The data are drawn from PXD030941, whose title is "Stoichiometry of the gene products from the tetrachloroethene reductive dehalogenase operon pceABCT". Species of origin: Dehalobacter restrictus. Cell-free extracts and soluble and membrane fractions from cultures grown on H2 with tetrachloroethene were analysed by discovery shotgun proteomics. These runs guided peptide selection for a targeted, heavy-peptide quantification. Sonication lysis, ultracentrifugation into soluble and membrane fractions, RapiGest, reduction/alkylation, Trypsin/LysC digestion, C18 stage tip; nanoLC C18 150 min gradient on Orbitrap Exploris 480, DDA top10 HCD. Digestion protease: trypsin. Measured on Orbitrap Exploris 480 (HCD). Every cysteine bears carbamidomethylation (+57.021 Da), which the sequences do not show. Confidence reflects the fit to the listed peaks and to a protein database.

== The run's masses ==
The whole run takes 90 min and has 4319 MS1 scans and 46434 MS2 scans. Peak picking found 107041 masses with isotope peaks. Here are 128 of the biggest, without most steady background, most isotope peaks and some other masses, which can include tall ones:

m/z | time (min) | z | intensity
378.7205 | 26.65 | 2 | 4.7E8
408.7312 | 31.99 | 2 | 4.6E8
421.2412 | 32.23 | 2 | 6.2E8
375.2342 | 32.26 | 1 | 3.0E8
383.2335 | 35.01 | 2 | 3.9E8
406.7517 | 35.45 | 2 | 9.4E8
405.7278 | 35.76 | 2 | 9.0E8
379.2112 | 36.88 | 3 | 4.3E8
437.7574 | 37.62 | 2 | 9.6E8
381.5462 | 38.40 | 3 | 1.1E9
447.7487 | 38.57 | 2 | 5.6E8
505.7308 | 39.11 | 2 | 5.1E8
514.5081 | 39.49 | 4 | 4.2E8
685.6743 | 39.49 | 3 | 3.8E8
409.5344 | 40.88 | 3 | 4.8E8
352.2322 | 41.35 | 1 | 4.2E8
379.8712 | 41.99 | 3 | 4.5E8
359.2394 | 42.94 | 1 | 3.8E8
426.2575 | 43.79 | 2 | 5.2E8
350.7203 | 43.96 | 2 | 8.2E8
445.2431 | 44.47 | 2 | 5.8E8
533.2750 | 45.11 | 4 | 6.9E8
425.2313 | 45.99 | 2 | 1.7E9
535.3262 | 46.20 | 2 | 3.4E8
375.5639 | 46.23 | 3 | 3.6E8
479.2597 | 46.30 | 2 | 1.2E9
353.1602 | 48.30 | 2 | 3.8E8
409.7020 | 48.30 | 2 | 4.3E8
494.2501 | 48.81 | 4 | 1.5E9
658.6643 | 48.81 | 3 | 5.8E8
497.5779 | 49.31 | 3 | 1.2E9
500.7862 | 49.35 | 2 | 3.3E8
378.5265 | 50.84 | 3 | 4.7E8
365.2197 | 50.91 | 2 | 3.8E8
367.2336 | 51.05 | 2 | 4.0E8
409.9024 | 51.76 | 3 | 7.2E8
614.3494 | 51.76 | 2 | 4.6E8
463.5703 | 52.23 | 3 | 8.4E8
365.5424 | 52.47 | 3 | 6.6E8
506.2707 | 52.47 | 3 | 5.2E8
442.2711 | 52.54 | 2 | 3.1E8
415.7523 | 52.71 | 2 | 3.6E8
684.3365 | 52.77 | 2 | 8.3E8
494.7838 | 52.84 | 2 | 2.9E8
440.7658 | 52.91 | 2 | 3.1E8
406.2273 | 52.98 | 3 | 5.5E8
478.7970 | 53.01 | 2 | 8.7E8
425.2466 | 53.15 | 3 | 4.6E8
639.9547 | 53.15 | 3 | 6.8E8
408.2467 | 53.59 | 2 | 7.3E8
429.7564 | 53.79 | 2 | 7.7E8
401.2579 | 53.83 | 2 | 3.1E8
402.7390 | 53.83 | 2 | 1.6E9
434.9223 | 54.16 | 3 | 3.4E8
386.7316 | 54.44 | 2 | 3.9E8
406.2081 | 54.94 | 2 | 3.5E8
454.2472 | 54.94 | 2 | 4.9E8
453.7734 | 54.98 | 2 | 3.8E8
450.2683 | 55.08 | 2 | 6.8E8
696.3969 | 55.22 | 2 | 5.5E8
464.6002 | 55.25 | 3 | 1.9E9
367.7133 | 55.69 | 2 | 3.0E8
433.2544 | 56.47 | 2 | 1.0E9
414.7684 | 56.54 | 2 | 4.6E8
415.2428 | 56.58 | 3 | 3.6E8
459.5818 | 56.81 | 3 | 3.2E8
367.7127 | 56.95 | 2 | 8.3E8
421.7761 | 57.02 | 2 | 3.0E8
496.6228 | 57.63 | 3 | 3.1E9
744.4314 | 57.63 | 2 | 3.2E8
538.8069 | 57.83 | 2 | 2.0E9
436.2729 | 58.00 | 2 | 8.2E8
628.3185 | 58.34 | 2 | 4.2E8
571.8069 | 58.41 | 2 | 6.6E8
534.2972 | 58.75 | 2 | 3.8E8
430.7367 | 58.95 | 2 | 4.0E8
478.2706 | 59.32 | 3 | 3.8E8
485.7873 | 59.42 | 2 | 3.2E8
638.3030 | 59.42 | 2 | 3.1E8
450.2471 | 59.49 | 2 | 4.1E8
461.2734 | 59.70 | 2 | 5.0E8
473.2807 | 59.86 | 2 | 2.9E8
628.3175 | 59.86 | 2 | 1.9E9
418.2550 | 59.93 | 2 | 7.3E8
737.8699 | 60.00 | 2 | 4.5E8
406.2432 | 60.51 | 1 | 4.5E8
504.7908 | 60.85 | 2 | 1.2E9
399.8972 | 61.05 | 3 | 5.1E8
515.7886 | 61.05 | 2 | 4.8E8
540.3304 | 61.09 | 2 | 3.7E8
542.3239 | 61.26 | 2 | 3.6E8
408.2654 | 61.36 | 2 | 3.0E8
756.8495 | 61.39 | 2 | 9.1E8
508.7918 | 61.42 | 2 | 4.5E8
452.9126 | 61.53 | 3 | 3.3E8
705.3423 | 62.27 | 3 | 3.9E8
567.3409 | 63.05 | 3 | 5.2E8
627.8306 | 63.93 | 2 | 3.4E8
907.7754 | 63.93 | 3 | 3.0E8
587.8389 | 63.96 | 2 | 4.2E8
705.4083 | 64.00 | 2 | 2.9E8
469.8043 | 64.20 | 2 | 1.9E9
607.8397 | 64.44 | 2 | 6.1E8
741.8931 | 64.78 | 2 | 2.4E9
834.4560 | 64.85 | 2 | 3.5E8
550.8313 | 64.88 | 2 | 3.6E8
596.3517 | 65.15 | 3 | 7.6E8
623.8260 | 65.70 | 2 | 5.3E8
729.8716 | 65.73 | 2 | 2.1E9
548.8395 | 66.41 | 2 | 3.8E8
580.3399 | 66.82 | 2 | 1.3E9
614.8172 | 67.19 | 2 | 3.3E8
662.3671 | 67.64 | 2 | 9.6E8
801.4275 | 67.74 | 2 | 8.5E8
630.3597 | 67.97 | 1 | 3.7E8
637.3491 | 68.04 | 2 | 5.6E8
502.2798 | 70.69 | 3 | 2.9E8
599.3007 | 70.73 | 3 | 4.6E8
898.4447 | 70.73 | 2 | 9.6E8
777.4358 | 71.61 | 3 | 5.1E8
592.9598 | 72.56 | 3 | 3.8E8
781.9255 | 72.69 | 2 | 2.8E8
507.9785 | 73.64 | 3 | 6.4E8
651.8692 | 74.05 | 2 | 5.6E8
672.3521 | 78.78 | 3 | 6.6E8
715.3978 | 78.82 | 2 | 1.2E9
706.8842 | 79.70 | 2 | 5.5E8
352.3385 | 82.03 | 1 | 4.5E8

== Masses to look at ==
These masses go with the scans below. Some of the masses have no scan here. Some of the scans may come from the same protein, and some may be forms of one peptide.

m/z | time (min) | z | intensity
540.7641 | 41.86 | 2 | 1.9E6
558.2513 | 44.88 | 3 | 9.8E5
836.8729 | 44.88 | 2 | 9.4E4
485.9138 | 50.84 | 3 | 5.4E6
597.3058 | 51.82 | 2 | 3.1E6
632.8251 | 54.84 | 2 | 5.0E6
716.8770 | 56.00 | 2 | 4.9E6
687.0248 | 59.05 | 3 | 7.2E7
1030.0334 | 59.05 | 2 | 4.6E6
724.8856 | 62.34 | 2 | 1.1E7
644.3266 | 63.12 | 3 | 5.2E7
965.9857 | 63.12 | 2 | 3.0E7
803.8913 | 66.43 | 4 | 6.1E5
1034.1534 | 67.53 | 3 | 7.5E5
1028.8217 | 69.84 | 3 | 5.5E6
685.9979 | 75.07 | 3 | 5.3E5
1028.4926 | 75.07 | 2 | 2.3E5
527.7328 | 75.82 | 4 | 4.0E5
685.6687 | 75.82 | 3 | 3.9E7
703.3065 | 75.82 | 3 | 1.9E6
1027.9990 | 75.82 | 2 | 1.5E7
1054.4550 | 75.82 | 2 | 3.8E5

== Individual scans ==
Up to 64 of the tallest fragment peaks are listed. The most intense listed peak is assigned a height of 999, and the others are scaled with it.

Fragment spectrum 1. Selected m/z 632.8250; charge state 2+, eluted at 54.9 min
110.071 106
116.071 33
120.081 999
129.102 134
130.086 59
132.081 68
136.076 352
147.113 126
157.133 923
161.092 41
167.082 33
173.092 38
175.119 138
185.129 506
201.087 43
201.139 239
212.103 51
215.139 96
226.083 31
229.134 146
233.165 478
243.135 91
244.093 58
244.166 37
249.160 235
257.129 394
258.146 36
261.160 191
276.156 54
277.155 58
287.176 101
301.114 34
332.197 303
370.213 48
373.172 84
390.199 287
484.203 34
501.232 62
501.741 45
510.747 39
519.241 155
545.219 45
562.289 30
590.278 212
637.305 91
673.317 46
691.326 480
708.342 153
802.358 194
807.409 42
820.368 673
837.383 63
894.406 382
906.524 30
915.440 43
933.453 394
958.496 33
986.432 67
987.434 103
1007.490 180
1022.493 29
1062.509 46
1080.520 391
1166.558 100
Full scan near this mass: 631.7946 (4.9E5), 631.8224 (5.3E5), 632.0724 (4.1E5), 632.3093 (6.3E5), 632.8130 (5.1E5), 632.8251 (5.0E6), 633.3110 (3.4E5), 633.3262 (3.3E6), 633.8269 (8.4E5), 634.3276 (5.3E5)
Likeliest peptide: AIFLETAENEK
Assignment confidence: 99%
Alternatives: none
Source protein: Rubrerythrin family protein (GQ588_04790, A0A857DHP0)
Ions assigned: imm(F) (120.081), a2 (157.133), y7 (820.368), b2 (185.129), y6 (691.326), int(IF-CO) (233.165), y8 (933.453), y9 (1080.520), b3 (332.197), y3 (390.199), y5 (590.278), y7-H2O (802.358), int(IF) (261.160), y4 (519.241), y1-H2O (129.102), y1 (147.113), int(LE-CO) (215.139), int(LE) (243.135), y3-NH3 (373.172), y4-H2O (501.232), y1-NH3 (130.086), int(EN) (244.093), y2 (276.156), y9-H2O (1062.509), y6-H2O (673.317), int(AE) (201.087), y8-H2O (915.440), int(TA) (173.092), y2-H2O (258.146), int(EN-H2O) (226.083)

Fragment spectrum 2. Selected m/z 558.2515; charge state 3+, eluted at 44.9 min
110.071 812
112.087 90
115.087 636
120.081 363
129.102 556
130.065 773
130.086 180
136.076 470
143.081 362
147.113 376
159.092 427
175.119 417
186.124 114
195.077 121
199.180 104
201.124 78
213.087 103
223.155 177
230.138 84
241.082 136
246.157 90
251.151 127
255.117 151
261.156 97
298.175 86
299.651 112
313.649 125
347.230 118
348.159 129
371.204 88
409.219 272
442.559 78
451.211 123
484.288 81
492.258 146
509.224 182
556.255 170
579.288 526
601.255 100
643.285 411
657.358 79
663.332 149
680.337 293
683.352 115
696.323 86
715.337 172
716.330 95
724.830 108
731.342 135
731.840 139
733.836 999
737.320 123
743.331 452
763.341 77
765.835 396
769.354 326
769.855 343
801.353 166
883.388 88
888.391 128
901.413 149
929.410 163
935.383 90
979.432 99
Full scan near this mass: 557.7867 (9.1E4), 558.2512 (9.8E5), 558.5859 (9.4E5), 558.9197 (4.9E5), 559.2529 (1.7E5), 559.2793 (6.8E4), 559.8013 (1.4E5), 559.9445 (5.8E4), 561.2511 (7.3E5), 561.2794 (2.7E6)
Likeliest peptide: AAGEREEWTSM[Oxidation]YAR
Assignment confidence: 99%
Alternatives: none
Source protein: Rubrerythrin family protein (GQ588_04790, A0A857DHP0)
Ions assigned: y12-CH4SO++ (733.836), a2 (115.087), y5-CH4SO (579.288), imm(Y) (136.076), b7 (743.331), imm(W) (159.092), y1 (175.119), y5 (643.285), y12++ (765.835), b2 (143.081), y13-CH4SO++ 13C (769.855), y13-CH4SO++ (769.354), y6-CH4SO (680.337), y3 (409.219), a7 (715.337), y4 (556.255), y13++ (801.353), b8 (929.410), a8 (901.413), y4-CH4SO (492.258), y11++ (737.320), imm(R-NH3) (112.087), y2 (246.157)

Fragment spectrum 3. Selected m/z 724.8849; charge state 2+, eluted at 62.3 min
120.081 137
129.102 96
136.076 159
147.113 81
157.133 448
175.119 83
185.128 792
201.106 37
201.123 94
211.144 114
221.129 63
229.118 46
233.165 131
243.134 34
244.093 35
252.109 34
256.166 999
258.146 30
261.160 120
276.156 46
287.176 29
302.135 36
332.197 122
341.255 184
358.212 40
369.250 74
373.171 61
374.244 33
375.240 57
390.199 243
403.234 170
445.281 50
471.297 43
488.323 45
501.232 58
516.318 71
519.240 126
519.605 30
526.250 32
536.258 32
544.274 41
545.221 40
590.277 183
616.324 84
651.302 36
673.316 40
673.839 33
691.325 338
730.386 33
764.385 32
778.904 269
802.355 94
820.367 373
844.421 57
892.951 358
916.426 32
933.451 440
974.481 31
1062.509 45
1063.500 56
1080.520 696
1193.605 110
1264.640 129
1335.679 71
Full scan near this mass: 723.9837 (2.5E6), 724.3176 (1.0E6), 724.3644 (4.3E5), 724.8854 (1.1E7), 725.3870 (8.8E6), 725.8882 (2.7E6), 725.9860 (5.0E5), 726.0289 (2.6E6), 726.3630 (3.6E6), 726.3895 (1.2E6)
Against scan 1, this peptide measures about 184.12 Da heavier. Shared peaks include that scan's y2, y3, y4, y5, y6, y7, y8 and y9. Moved by the same mass: that scan's b2 to 369.250 (b4 here), b3 to 516.318 (b5 here).
Likeliest peptide: IAAIFLETAENEK
Assignment confidence: 99%
Alternatives: none
Source protein: Rubrerythrin family protein (GQ588_04790, A0A857DHP0)
Ions assigned: b3 (256.166), b2 (185.128), y9 (1080.520), a2 (157.133), y8 (933.451), y7 (820.367), y6 (691.325), y3 (390.199), a4 (341.255), y5 (590.277), int(AAIF) (403.234), imm(F) (120.081), int(IF-CO) (233.165), y11 (1264.640), y4 (519.240), int(AIF) (332.197), int(IF) (261.160), y10 (1193.605), y1-H2O (129.102), y7-H2O (802.355), y1 (147.113), b4 (369.250), y12 (1335.679), b5 (516.318), y3-NH3 (373.171), y4-H2O (501.232), y9-NH3 (1063.500), int(AIFL) (445.281), y2 (276.156), y9-H2O (1062.509), a5 (488.323), y6-H2O (673.316), int(ETA) (302.135), int(EN) (244.093), int(LE) (243.134), int(IFL) (374.244), y8-NH3 (916.426), y2-H2O (258.146)

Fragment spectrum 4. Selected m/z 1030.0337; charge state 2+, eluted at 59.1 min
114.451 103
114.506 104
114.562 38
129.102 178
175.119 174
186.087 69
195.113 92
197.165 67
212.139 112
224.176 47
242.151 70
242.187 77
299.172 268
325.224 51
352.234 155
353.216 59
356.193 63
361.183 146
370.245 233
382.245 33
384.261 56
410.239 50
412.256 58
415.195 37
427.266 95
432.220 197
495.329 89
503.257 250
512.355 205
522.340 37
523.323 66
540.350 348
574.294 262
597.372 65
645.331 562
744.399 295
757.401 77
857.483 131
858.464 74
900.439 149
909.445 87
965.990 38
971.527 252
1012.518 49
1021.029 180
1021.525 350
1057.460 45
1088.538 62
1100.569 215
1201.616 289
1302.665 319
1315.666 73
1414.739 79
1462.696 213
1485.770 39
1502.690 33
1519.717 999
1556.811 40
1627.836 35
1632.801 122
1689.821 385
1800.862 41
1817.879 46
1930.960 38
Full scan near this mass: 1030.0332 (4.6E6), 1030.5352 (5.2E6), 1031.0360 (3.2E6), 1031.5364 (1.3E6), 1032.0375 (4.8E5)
Likeliest peptide: KLQGIGCTTENLVAAAAGER
Assignment confidence: 99%
Alternatives: none
Source protein: Rubrerythrin family protein (GQ588_04790, A0A857DHP0)
Ions assigned: y15 (1519.717), y7 (645.331), y17 (1689.821), prec-NH3++ (1021.525), b5 (540.350), y13 (1302.665), y8 (744.399), y12 (1201.616), int(LQG) (299.172), y6 (574.294), y10 (971.527), y5 (503.257), b3 (370.245), y11 (1100.569), y14 (1462.696), a5 (512.355), y4 (432.220), prec-H2O++ (1021.029), y1 (175.119), b3-H2O (352.234), y18-H2O++ (900.439), y3 (361.183), y9 (857.483), y16 (1632.801), b4 (427.266), y18++ (909.445), b13 (1414.739), b2 (242.187), b7 (757.401), b12 (1315.666), int(LQ) (242.151), int(QG) (186.087), b5-NH3 (523.323), b6 (597.372), int(QGIG) (356.193), b10 (1088.538), b3-NH3 (353.216), int(LQGI) (412.256), b4-NH3 (410.239), b2-H2O (224.176), y18 (1817.879), y18-NH3 (1800.862), b15 (1556.811), b14 (1485.770), y19 (1930.960), y19++ (965.990), y4-NH3 (415.195), b5-H2O (522.340), b16 (1627.836), y15-NH3 (1502.690)

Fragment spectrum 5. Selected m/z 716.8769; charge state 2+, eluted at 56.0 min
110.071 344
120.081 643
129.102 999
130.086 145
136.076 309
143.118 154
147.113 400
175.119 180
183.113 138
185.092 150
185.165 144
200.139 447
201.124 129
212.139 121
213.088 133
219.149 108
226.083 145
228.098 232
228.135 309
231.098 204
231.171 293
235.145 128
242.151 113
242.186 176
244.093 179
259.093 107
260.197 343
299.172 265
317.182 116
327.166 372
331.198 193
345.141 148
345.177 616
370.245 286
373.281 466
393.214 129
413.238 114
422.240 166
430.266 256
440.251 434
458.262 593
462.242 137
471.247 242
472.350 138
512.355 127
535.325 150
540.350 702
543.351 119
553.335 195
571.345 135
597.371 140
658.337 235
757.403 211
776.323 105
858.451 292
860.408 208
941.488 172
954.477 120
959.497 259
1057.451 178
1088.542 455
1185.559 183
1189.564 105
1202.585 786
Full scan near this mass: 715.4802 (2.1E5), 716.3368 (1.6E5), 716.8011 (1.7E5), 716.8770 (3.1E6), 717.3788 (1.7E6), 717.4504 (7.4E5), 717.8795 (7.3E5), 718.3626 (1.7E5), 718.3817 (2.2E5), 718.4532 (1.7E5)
Against scan 4, this peptide measures about 626.31 Da lighter. Recurring here: that scan's b2, b3, b5, b6, b7 and b10. Moved by the same mass: scan 4's y9 to 231.171 (y2 here).
Likeliest peptide: KLQGIGCTTENLV
Assignment confidence: 99%
Alternatives: none
Source protein: Rubrerythrin family protein (GQ588_04790, A0A857DHP0)
Ions assigned: b11 (1202.585), b5 (540.350), b10 (1088.542), int(GIG) (228.135), y2 (231.171), b8 (858.451), b3 (370.245), int(LQG) (299.172), b9 (959.497), b9-H2O++ (471.247), b12++ (658.337), b7 (757.403), b11-NH3 (1185.559), b2 (242.186), b9-H2O (941.488), int(TEN) (345.141), b6 (597.371), a5 (512.355)

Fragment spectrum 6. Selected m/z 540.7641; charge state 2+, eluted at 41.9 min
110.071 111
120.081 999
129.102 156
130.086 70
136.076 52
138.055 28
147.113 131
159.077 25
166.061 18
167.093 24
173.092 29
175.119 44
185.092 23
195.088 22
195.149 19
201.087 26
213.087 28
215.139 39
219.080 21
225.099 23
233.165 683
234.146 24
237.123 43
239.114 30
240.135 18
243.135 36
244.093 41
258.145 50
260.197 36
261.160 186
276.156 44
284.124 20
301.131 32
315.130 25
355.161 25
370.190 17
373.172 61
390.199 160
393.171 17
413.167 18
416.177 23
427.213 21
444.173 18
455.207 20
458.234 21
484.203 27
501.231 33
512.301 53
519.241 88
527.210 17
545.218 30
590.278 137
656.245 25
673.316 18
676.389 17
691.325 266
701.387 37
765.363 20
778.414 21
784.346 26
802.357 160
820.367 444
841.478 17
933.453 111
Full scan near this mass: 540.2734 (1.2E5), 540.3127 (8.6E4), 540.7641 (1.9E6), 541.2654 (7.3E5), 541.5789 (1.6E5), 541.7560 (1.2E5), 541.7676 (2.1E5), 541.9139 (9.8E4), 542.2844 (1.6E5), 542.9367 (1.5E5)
Against scan 1, this peptide measures about 184.12 Da lighter. Shared peaks include that scan's y1, y2, y4, y5, y7 and y8.
Likeliest peptide: FLETAENEK
Assignment confidence: 99%
Alternatives: none
Source protein: Rubrerythrin family protein (GQ588_04790, A0A857DHP0)
Ions assigned: imm(F) (120.081), a2 (233.165), y7 (820.367), b6 (691.325), b2 (261.160), b3 (390.199), y7-H2O (802.357), y1-H2O (129.102), y5 (590.278), y1 (147.113), y8 (933.453), y4 (519.241), y1-NH3 (130.086), y3-NH3 (373.172), y2-H2O (258.145), y2 (276.156), int(EN) (244.093), int(LE-CO) (215.139), int(LE) (243.135), y4-H2O (501.231), int(TA) (173.092), int(AE) (201.087), int(AEN) (315.130), int(TAEN) (416.177), int(AENE) (444.173), b6-H2O (673.316)

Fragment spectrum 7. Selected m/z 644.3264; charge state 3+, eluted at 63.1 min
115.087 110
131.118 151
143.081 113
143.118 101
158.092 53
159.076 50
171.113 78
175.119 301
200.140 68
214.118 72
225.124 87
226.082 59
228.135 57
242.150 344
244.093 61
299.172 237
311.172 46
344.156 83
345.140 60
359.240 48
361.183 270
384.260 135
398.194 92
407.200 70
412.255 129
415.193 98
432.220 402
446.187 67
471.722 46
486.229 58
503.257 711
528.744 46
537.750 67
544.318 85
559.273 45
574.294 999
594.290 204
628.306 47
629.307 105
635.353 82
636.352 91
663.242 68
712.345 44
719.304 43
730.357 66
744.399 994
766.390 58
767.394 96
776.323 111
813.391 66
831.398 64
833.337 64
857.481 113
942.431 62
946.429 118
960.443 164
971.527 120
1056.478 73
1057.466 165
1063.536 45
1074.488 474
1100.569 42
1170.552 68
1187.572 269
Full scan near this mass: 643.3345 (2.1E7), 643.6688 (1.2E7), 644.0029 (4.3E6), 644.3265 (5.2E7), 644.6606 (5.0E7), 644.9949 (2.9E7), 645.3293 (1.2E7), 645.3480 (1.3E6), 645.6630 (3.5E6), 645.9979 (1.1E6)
Relative to scan 4, the neutral mass is about 128.10 Da lighter. Shared peaks include scan 4's y3, y4, y5, y6, y8, y9, y10 and y11. Shifted by that mass: that scan's b3 to 242.150 (b2 here), b4 to 299.172 (b3 here), b5 to 412.255 (b4 here), b7 to 629.307 (b6 here), b10 to 960.443 (b9 here).
Likeliest peptide: LQGIGCTTENLVAAAAGER
Assignment confidence: 99%
Alternatives: none
Source protein: Rubrerythrin family protein (GQ588_04790, A0A857DHP0)
Ions assigned: y6 (574.294), y8 (744.399), y5 (503.257), b10 (1074.488), y4 (432.220), b2 (242.150), y1 (175.119), y3 (361.183), b11 (1187.572), b3 (299.172), b10-NH3 (1057.466), b9 (960.443), a4 (384.260), b4 (412.255), y10 (971.527), int(AA) (143.081), y9 (857.481), int(AA-CO) (115.087), b6 (629.307), int(GI-CO) (143.118), y4-NH3 (415.193), b2-NH3 (225.124), y3-NH3 (344.156), int(GI) (171.113), b10-H2O (1056.478), int(AAA) (214.118), b11-NH3 (1170.552), int(NL-CO) (200.140), int(TTEN) (446.187), b8-H2O (813.391), b7 (730.357), b8 (831.398), b9-H2O (942.431), int(EN) (244.093), int(TEN) (345.140), int(EN-H2O) (226.082), y5-NH3 (486.229), int(NL) (228.135), y1-NH3 (158.092), y7-NH3 (628.306), b7-H2O (712.345), y11 (1100.569)

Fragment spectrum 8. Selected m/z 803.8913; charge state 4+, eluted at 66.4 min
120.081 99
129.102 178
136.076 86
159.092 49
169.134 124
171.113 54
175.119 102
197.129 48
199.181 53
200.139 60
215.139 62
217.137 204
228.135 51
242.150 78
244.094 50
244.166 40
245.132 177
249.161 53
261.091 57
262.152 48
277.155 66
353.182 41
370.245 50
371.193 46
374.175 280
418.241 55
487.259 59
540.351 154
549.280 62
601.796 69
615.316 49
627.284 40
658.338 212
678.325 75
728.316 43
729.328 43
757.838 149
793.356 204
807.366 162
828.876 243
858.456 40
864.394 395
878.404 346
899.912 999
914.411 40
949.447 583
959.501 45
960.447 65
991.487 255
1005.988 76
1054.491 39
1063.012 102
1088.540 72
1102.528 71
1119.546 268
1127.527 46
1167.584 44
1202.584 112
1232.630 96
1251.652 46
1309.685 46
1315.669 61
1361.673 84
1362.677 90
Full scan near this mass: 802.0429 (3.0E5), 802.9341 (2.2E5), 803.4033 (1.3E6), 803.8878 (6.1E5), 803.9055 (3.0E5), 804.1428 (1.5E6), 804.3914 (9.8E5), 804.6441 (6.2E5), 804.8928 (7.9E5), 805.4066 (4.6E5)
Against scan 4, the neutral mass is about 1153.48 Da heavier. Recurring here: scan 4's b3, b5, b10, b12 and y1.
Likeliest peptide: KLQGIGCTTENLVAAAAGEREEWTSMYAR
Assignment confidence: 99%
Alternatives: none
Source protein: Rubrerythrin family protein (GQ588_04790, A0A857DHP0)
Ions assigned: y16++ (899.912), y17++ (949.447), y15++ (864.394), y14++ (828.876), b12++ (658.338), y13++ (793.356), b5 (540.351), y12++ (757.838), b11 (1202.584), y1 (175.119), y19++ (1063.012), imm(Y) (136.076), int(LQ) (242.150), y18++ (1005.988), b10 (1088.540), b11++ (601.796), b12 (1315.669), int(NL-CO) (200.139), int(GI) (171.113), int(NL) (228.135), int(EN) (244.094), b3 (370.245), imm(W) (159.092), y20++ (1127.527), b9 (959.501), y11++ (729.328), y7 (914.411), b8 (858.456), y19-NH3++ (1054.491)

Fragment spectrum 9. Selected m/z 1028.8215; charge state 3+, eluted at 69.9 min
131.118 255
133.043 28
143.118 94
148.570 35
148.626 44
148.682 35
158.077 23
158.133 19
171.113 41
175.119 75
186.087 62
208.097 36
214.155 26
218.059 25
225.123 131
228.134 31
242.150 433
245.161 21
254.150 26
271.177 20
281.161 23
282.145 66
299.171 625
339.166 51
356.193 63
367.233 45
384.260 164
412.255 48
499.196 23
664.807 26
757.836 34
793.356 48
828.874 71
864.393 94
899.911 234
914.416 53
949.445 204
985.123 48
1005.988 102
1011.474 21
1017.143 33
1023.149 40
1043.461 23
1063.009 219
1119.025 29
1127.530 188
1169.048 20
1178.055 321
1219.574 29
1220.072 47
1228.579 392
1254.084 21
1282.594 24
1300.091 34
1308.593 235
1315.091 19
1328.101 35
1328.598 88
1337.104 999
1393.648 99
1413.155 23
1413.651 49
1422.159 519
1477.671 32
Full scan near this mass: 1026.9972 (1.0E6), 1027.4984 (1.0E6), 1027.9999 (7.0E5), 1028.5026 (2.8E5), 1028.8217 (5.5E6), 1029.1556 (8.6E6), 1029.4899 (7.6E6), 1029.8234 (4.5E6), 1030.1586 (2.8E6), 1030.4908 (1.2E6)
Relative to scan 8, the neutral mass is about 128.09 Da lighter. Shared peaks include that scan's y13++, y14++, y15++, y16++, y17++, y18++, y19++ and y20++. Moved by the same mass: scan 8's b3 to 242.150 (b2 here), b5 to 412.255 (b4 here).
Likeliest peptide: LQGIGCTTENLVAAAAGEREEWTSMYAR
Assignment confidence: 99%
Alternatives: none
Source protein: Rubrerythrin family protein (GQ588_04790, A0A857DHP0)
Ions assigned: y24++ (1337.104), b3 (299.171), y26++ (1422.159), b2 (242.150), y22++ (1228.579), y21++ (1178.055), y23++ (1308.593), y16++ (899.911), y19++ (1063.009), y17++ (949.445), y20++ (1127.530), a4 (384.260), b2-NH3 (225.123), y18++ (1005.988), y25++ (1393.648), y15++ (864.393), int(GI-CO) (143.118), y10 (1328.598), y1 (175.119), y14++ (828.874), b3-NH3 (282.145), int(QGIG) (356.193), int(QG) (186.087), y7 (914.416), y26-NH3++ (1413.651), y13++ (793.356), b4 (412.255), y22-NH3++ (1220.072), int(GI) (171.113), prec-NH3+++ (1023.149), y24-H2O++ (1328.101), y23-NH3++ (1300.091), y12++ (757.836), y27-NH3++ (1477.671), int(NL) (228.134), y20-NH3++ (1119.025), y22-H2O++ (1219.574), imm(C(cam)) (133.043), y10++ (664.807), a2 (214.155), int(GC) (218.059), y8 (1043.461), b3-H2O (281.161), y26-H2O++ (1413.155), a3 (271.177), y21-H2O++ (1169.048)

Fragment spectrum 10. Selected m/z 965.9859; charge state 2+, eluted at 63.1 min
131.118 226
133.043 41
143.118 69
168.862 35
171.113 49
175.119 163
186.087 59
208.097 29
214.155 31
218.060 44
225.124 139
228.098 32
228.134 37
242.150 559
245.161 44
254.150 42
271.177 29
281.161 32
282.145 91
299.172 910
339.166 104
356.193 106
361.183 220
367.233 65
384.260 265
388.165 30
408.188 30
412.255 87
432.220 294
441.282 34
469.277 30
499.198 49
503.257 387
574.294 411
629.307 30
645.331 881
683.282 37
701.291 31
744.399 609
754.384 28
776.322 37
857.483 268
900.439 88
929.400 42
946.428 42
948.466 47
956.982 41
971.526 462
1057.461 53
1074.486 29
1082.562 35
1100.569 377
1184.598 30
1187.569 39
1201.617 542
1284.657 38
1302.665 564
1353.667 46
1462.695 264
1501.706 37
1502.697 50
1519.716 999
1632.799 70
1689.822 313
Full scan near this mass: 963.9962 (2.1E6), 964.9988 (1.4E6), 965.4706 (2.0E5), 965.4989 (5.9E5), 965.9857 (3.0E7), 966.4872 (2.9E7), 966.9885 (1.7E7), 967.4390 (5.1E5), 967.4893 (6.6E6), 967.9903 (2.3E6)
Same neutral mass as scan 7, at another charge and at about the same time. The peaks in common include that scan's y3, y4, y5, y6, y8, y9, y10 and y11.
Likeliest peptide: LQGIGCTTENLVAAAAGER
Assignment confidence: 99%
Alternatives: none
Source protein: Rubrerythrin family protein (GQ588_04790, A0A857DHP0)
Ions assigned: y15 (1519.716), b3 (299.172), y7 (645.331), y8 (744.399), y13 (1302.665), b2 (242.150), y12 (1201.617), y10 (971.526), y6 (574.294), y5 (503.257), y11 (1100.569), y17 (1689.822), y4 (432.220), y9 (857.483), a4 (384.260), y14 (1462.695), y3 (361.183), y1 (175.119), b2-NH3 (225.124), int(QGIG) (356.193), b3-NH3 (282.145), y18-H2O++ (900.439), b4 (412.255), y16 (1632.799), int(GI-CO) (143.118), int(QG) (186.087), b10-NH3 (1057.461), y15-NH3 (1502.697), int(GI) (171.113), int(GC) (218.060), prec-H2O++ (956.982), imm(C(cam)) (133.043), b11 (1187.569), y13-H2O (1284.657), int(NL) (228.134), y15-H2O (1501.706), y11-H2O (1082.562), a5 (441.282), b3-H2O (281.161), a2 (214.155), b5 (469.277), int(GIGC) (388.165), b6 (629.307), y12-NH3 (1184.598), b10 (1074.486), a3 (271.177)

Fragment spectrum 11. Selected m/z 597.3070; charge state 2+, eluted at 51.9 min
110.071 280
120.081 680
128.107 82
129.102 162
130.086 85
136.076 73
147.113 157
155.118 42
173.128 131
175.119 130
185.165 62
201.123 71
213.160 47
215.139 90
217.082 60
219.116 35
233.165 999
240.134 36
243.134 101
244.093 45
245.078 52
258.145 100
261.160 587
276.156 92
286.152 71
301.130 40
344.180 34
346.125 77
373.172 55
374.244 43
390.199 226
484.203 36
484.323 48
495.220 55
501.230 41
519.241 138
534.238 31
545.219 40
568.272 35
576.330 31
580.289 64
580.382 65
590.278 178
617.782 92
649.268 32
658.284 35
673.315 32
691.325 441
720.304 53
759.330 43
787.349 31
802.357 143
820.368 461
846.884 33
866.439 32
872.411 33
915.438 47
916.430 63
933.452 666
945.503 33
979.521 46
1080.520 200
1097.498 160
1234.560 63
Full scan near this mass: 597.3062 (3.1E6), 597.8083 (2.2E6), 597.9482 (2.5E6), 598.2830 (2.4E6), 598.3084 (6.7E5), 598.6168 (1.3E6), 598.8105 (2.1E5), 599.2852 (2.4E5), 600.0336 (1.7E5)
Relative to scan 1, the neutral mass is about 71.04 Da lighter. Shared peaks include scan 1's y2, y3, y4, y5, y6, y7, y8 and y9. Shifted by that mass: scan 1's b3 to 261.160 (b2 here).
Likeliest peptide: IFLETAENEK
Assignment confidence: 99%
Alternatives: none
Source protein: Rubrerythrin family protein (GQ588_04790, A0A857DHP0)
Ions assigned: a2 (233.165), imm(F) (120.081), y8 (933.452), b2 (261.160), y7 (820.368), y6 (691.325), y3 (390.199), y9 (1080.520), y5 (590.278), y1-H2O (129.102), y1 (147.113), y7-H2O (802.357), y4 (519.241), int(LE) (243.134), y2-H2O (258.145), y2 (276.156), int(LE-CO) (215.139), y1-NH3 (130.086), y8-NH3 (916.430), y3-NH3 (373.172), y8-H2O (915.438), int(EN) (244.093), b3 (374.244), y4-H2O (501.230), int(LET) (344.180), y6-H2O (673.315)

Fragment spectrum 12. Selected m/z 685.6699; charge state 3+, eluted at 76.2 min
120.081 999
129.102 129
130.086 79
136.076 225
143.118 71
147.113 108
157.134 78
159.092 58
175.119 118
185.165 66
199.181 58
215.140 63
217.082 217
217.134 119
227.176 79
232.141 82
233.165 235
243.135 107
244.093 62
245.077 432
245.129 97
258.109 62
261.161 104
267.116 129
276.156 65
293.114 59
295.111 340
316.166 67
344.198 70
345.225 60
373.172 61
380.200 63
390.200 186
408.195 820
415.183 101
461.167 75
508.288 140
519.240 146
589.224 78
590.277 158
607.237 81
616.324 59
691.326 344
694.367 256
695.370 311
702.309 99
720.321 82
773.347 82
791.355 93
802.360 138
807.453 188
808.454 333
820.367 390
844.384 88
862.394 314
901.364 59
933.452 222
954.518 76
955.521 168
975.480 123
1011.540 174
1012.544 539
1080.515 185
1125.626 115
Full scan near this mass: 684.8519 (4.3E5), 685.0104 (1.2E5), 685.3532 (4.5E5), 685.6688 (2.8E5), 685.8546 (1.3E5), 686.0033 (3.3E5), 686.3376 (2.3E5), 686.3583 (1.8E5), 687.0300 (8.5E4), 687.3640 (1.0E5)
Against scan 3, this peptide measures about 606.23 Da heavier. Recurring here: scan 3's y2, y3, y4, y5, y6, y7, y8 and y9. Moved by the same mass: scan 3's b2 to 791.355 (b7 here), b3 to 862.394 (b8 here), b4 to 975.480 (b9 here).
Likeliest peptide: EGYEQIAAIFLETAENEK
Assignment confidence: 99%
Alternatives: none
Source protein: Rubrerythrin family protein (GQ588_04790, A0A857DHP0)
Ions assigned: imm(F) (120.081), y7 (820.367), y6 (691.326), b8 (862.394), int(IF-CO) (233.165), imm(Y) (136.076), y8 (933.452), y3 (390.200), y9 (1080.515), y5 (590.277), y4 (519.240), y7-H2O (802.360), y1-H2O (129.102), b9 (975.480), y1 (147.113), int(LE) (243.135), int(IF) (261.161), b6-H2O (702.309), b7 (791.355), b8-H2O (844.384), b6 (720.321), b7-H2O (773.347), b5 (607.237), y1-NH3 (130.086), b5-H2O (589.224), b4-H2O (461.167), y2 (276.156), int(LE-CO) (215.140), int(EQ) (258.109), int(EN) (244.093), y3-NH3 (373.172), int(YE) (293.114)
Probably co-isolated: DELGFLWYIGR [z=2] - y1 (175.119), y2 (232.141), b2 (245.077), y3 (345.225), b4 (415.183), y4 (508.288), y5 (694.367), y6 (807.453), y7 (954.518), y8 (1011.540)

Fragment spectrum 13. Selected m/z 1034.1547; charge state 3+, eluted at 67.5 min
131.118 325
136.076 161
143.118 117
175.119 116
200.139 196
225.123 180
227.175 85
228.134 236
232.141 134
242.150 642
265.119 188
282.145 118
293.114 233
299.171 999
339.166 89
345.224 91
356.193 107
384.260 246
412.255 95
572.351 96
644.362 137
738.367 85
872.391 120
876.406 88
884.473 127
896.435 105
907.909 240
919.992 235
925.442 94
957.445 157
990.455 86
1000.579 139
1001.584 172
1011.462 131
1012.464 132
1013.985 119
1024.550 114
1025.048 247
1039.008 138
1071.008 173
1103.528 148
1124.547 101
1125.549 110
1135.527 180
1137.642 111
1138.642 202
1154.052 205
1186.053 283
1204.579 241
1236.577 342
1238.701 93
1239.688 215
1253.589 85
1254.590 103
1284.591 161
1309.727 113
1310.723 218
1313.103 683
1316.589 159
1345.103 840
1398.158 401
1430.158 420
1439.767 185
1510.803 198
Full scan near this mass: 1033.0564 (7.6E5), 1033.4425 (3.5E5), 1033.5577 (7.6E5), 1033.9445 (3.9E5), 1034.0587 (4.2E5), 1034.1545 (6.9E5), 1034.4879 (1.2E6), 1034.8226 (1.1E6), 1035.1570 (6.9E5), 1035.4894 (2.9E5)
Relative to scan 9, the neutral mass is about 16.00 Da heavier. Recurring here: that scan's b2, b3, b4 and y1. Shifted by that mass, divided by the ion's charge: scan 9's y15++ to 872.391, y16++ to 907.909, y17++ to 957.445, y18++ to 1013.985, y19++ to 1071.008.
Likeliest peptide: LQGIGCTTENLVAAAAGEREEWTSM[Oxidation]YAR
Assignment confidence: 90%
Alternatives: none
Source protein: Rubrerythrin family protein (GQ588_04790, A0A857DHP0)
Ions assigned: b3 (299.171), y24++ (1345.103), y24-CH4SO++ (1313.103), b2 (242.150), y26++ (1430.158), y26-CH4SO++ (1398.158), y22++ (1236.577), y21++ (1186.053), a4 (384.260), y22-CH4SO++ (1204.579), y16++ (907.909), y21-CH4SO++ (1154.052), y20++ (1135.527), b2-NH3 (225.123), y19++ (1071.008), imm(Y) (136.076), y23-CH4SO++ (1284.591), y23++ (1316.589), y17++ (957.445), y20-CH4SO++ (1103.528), y19-CH4SO++ (1039.008), y15++ (872.391), y18++ (1013.985), b3-NH3 (282.145), y1 (175.119), int(QGIG) (356.193), b4 (412.255), y17-CH4SO++ (925.442)
Probably co-isolated: NIASGLAEATHSELVQVIGR [z=2] - b2 (228.134), y2 (232.141), y3 (345.224), y5 (572.351), y9 (1000.579), y10 (1137.642), y12 (1309.727)

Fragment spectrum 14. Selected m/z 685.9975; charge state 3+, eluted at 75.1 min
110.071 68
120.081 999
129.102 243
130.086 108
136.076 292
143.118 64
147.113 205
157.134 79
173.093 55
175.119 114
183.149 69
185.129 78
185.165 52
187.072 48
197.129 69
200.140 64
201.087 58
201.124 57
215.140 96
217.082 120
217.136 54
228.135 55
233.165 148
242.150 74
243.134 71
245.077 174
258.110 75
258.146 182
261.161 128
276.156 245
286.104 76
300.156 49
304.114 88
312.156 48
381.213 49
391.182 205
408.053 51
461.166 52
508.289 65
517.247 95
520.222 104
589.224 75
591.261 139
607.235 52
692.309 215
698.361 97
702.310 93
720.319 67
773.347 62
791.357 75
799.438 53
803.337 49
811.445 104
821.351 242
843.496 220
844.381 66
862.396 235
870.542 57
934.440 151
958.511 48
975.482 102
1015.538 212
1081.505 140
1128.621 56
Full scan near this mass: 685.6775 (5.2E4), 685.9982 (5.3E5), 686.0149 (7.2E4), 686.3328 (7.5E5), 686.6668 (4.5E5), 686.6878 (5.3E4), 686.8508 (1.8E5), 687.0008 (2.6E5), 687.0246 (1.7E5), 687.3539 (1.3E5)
Relative to scan 12, the neutral mass is about 0.98 Da heavier. The peaks in common include that scan's b5, b6, b7, b8, b9, y1 and y2. Shifted by that mass: that scan's y3 to 391.182, y4 to 520.222, y5 to 591.261, y6 to 692.309, y7 to 821.351.
Likeliest peptide: EGYEQIAAIFLETAEN[Deamidated]EK
Assignment confidence: 99%
Alternatives: none
Source protein: Rubrerythrin family protein (GQ588_04790, A0A857DHP0)
Ions assigned: imm(F) (120.081), imm(Y) (136.076), y2 (276.156), y1-H2O (129.102), y7 (821.351), b8 (862.396), y6 (692.309), y1 (147.113), y3 (391.182), y2-H2O (258.146), int(EN[Deamidated]) (245.077), y8 (934.440), int(IF-CO) (233.165), y9 (1081.505), y5 (591.261), int(IF) (261.161), int(EN[Deamidated]-CO) (217.082), y1-NH3 (130.086), y4 (520.222), b9 (975.482), int(LE-CO) (215.140), b6-H2O (702.310), int(IA-CO) (157.134), int(IA) (185.129), int(EQ) (258.110), b7 (791.357), b5-H2O (589.224), int(QI) (242.150), int(LE) (243.134), b6 (720.319), b8-H2O (844.381), b7-H2O (773.347), int(AE) (201.087), int(TA) (173.093), b4-H2O (461.166), b5 (607.235), y7-H2O (803.337), b2 (187.072)

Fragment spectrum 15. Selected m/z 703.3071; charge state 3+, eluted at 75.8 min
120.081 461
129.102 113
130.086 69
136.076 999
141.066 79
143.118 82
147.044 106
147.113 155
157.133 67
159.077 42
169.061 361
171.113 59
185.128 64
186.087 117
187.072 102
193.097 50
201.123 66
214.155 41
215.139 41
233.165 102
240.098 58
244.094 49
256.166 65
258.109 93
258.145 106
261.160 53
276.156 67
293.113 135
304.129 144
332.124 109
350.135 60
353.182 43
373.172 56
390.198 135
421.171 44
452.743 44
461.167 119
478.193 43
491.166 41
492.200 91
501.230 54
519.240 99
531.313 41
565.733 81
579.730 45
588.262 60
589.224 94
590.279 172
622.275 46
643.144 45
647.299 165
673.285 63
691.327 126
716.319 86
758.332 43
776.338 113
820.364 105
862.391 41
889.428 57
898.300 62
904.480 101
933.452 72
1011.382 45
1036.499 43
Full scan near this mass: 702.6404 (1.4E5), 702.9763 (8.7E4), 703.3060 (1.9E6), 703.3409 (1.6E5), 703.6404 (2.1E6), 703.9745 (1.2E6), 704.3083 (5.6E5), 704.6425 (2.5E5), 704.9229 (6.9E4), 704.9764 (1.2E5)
Compared with scan 12, this peptide measures about 52.91 Da heavier. Shared peaks include that scan's y1, y2, y3, y4, y5, y6, y7 and y8.
Likeliest peptide: EGYEQIAAIFLETAENEK with an iron(III) ion in place of three protons (+52.911 Da); the site is not settled
Assignment confidence: 90%
Alternatives: none
Source protein: Rubrerythrin family protein (GQ588_04790, A0A857DHP0)
Ions assigned: imm(Y) (136.076), imm(F) (120.081), b2-H2O (169.061), y5 (590.279), y1 (147.113), y3 (390.198), y6 (691.327), y1-H2O (129.102), b3-H2O (332.124), y2-H2O (258.145), y7 (820.364), int(IF-CO) (233.165), b2 (187.072), y4 (519.240), y8 (933.452), y1-NH3 (130.086), int(IA-CO) (157.133), y2 (276.156), int(IAA) (256.166), int(IA) (185.128), b3 (350.135), y3-NH3 (373.172), y4-H2O (501.230), int(IF) (261.160), int(EN) (244.094), a2 (159.077)

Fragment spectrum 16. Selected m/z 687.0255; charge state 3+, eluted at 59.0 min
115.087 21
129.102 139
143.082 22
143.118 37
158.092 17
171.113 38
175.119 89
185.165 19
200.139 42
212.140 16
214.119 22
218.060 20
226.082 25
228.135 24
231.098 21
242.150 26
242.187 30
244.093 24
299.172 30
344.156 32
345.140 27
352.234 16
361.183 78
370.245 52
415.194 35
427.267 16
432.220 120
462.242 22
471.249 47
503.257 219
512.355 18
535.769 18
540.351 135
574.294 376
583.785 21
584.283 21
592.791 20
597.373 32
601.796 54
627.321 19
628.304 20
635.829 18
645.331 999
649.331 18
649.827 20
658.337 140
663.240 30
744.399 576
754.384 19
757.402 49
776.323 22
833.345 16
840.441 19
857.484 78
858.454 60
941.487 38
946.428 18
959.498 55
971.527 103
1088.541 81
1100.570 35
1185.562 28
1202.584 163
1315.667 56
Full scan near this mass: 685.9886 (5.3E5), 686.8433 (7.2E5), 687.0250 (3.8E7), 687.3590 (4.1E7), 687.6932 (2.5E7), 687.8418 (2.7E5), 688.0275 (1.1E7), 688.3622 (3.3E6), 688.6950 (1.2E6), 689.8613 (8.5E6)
Same neutral mass as scan 4, in a different charge state and at about the same time. The peaks in common include that scan's y4, y5, y6, y7, y8, y9, y10 and y11.
Likeliest peptide: KLQGIGCTTENLVAAAAGER
Assignment confidence: 99%
Alternatives: none
Source protein: Rubrerythrin family protein (GQ588_04790, A0A857DHP0)
Ions assigned: y7 (645.331), y8 (744.399), y6 (574.294), y5 (503.257), b11 (1202.584), b12++ (658.337), b5 (540.351), y4 (432.220), y10 (971.527), y1 (175.119), b10 (1088.541), y3 (361.183), y9 (857.484), b8 (858.454), b12 (1315.667), b9 (959.498), b11++ (601.796), b3 (370.245), b7 (757.402), b9-H2O++ (471.249), int(NL-CO) (200.139), int(GI) (171.113), b9-H2O (941.487), int(GI-CO) (143.118), y4-NH3 (415.194), y11 (1100.570), b6 (597.373), y3-NH3 (344.156), int(LQG) (299.172), b2 (242.187), b11-NH3 (1185.562), int(TEN) (345.140), int(LQ) (242.150), int(EN-H2O) (226.082), int(NL) (228.135), int(EN) (244.093), int(AAA) (214.119), int(AA) (143.082), int(TE) (231.098), int(AA-CO) (115.087), b11-H2O++ (592.791), int(GC) (218.060), b12-NH3++ (649.827), y7-NH3 (628.304), b8-H2O (840.441), y7-H2O (627.321), a5 (512.355), b10-H2O++ (535.769), b12-H2O++ (649.331), y1-NH3 (158.092), b4 (427.267), b3-H2O (352.234)

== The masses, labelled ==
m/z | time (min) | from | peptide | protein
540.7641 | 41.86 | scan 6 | FLETAENEK | Rubrerythrin family protein (A0A857DHP0)
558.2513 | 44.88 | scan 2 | AAGEREEWTSM[Oxidation]YAR | Rubrerythrin family protein (A0A857DHP0)
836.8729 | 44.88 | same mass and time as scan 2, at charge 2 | AAGEREEWTSM[Oxidation]YAR | Rubrerythrin family protein (A0A857DHP0)
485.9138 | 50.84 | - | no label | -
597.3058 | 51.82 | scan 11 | IFLETAENEK | Rubrerythrin family protein (A0A857DHP0)
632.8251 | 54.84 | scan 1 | AIFLETAENEK | Rubrerythrin family protein (A0A857DHP0)
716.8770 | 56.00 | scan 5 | KLQGIGCTTENLV | Rubrerythrin family protein (A0A857DHP0)
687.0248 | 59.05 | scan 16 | KLQGIGCTTENLVAAAAGER | Rubrerythrin family protein (A0A857DHP0)
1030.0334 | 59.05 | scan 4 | KLQGIGCTTENLVAAAAGER | Rubrerythrin family protein (A0A857DHP0)
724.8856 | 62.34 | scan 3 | IAAIFLETAENEK | Rubrerythrin family protein (A0A857DHP0)
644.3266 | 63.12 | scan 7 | LQGIGCTTENLVAAAAGER | Rubrerythrin family protein (A0A857DHP0)
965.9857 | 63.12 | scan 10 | LQGIGCTTENLVAAAAGER | Rubrerythrin family protein (A0A857DHP0)
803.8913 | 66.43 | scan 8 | KLQGIGCTTENLVAAAAGEREEWTSMYAR | Rubrerythrin family protein (A0A857DHP0)
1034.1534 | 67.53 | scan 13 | LQGIGCTTENLVAAAAGEREEWTSM[Oxidation]YAR | Rubrerythrin family protein (A0A857DHP0)
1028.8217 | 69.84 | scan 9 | LQGIGCTTENLVAAAAGEREEWTSMYAR | Rubrerythrin family protein (A0A857DHP0)
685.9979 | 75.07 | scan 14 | EGYEQIAAIFLETAEN[Deamidated]EK | Rubrerythrin family protein (A0A857DHP0)
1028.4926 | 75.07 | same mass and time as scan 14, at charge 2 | EGYEQIAAIFLETAEN[Deamidated]EK | Rubrerythrin family protein (A0A857DHP0)
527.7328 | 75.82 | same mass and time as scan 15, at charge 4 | EGYEQIAAIFLETAENEK, carrying an iron(III) ion in place of three protons (+52.911 Da) at an undetermined site | Rubrerythrin family protein (A0A857DHP0)
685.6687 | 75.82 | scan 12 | EGYEQIAAIFLETAENEK | Rubrerythrin family protein (A0A857DHP0)
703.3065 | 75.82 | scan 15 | EGYEQIAAIFLETAENEK and an iron(III) ion in place of three protons (+52.911 Da), position not fixed by the fragments | Rubrerythrin family protein (A0A857DHP0)
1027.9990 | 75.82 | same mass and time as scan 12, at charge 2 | EGYEQIAAIFLETAENEK | Rubrerythrin family protein (A0A857DHP0)
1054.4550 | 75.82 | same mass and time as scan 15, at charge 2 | EGYEQIAAIFLETAENEK, carrying an iron(III) ion in place of three protons (+52.911 Da) at an undetermined site | Rubrerythrin family protein (A0A857DHP0)

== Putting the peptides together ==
- Scans 1, 2, 3, 4, 5, 6, 7, 8, 9, 10, 11, 12, 13, 14, 15 and 16: 11 peptides of Rubrerythrin family protein (GQ588_04790, A0A857DHP0). These scans cover residues 37-54 and 63-91 of its 178 residues.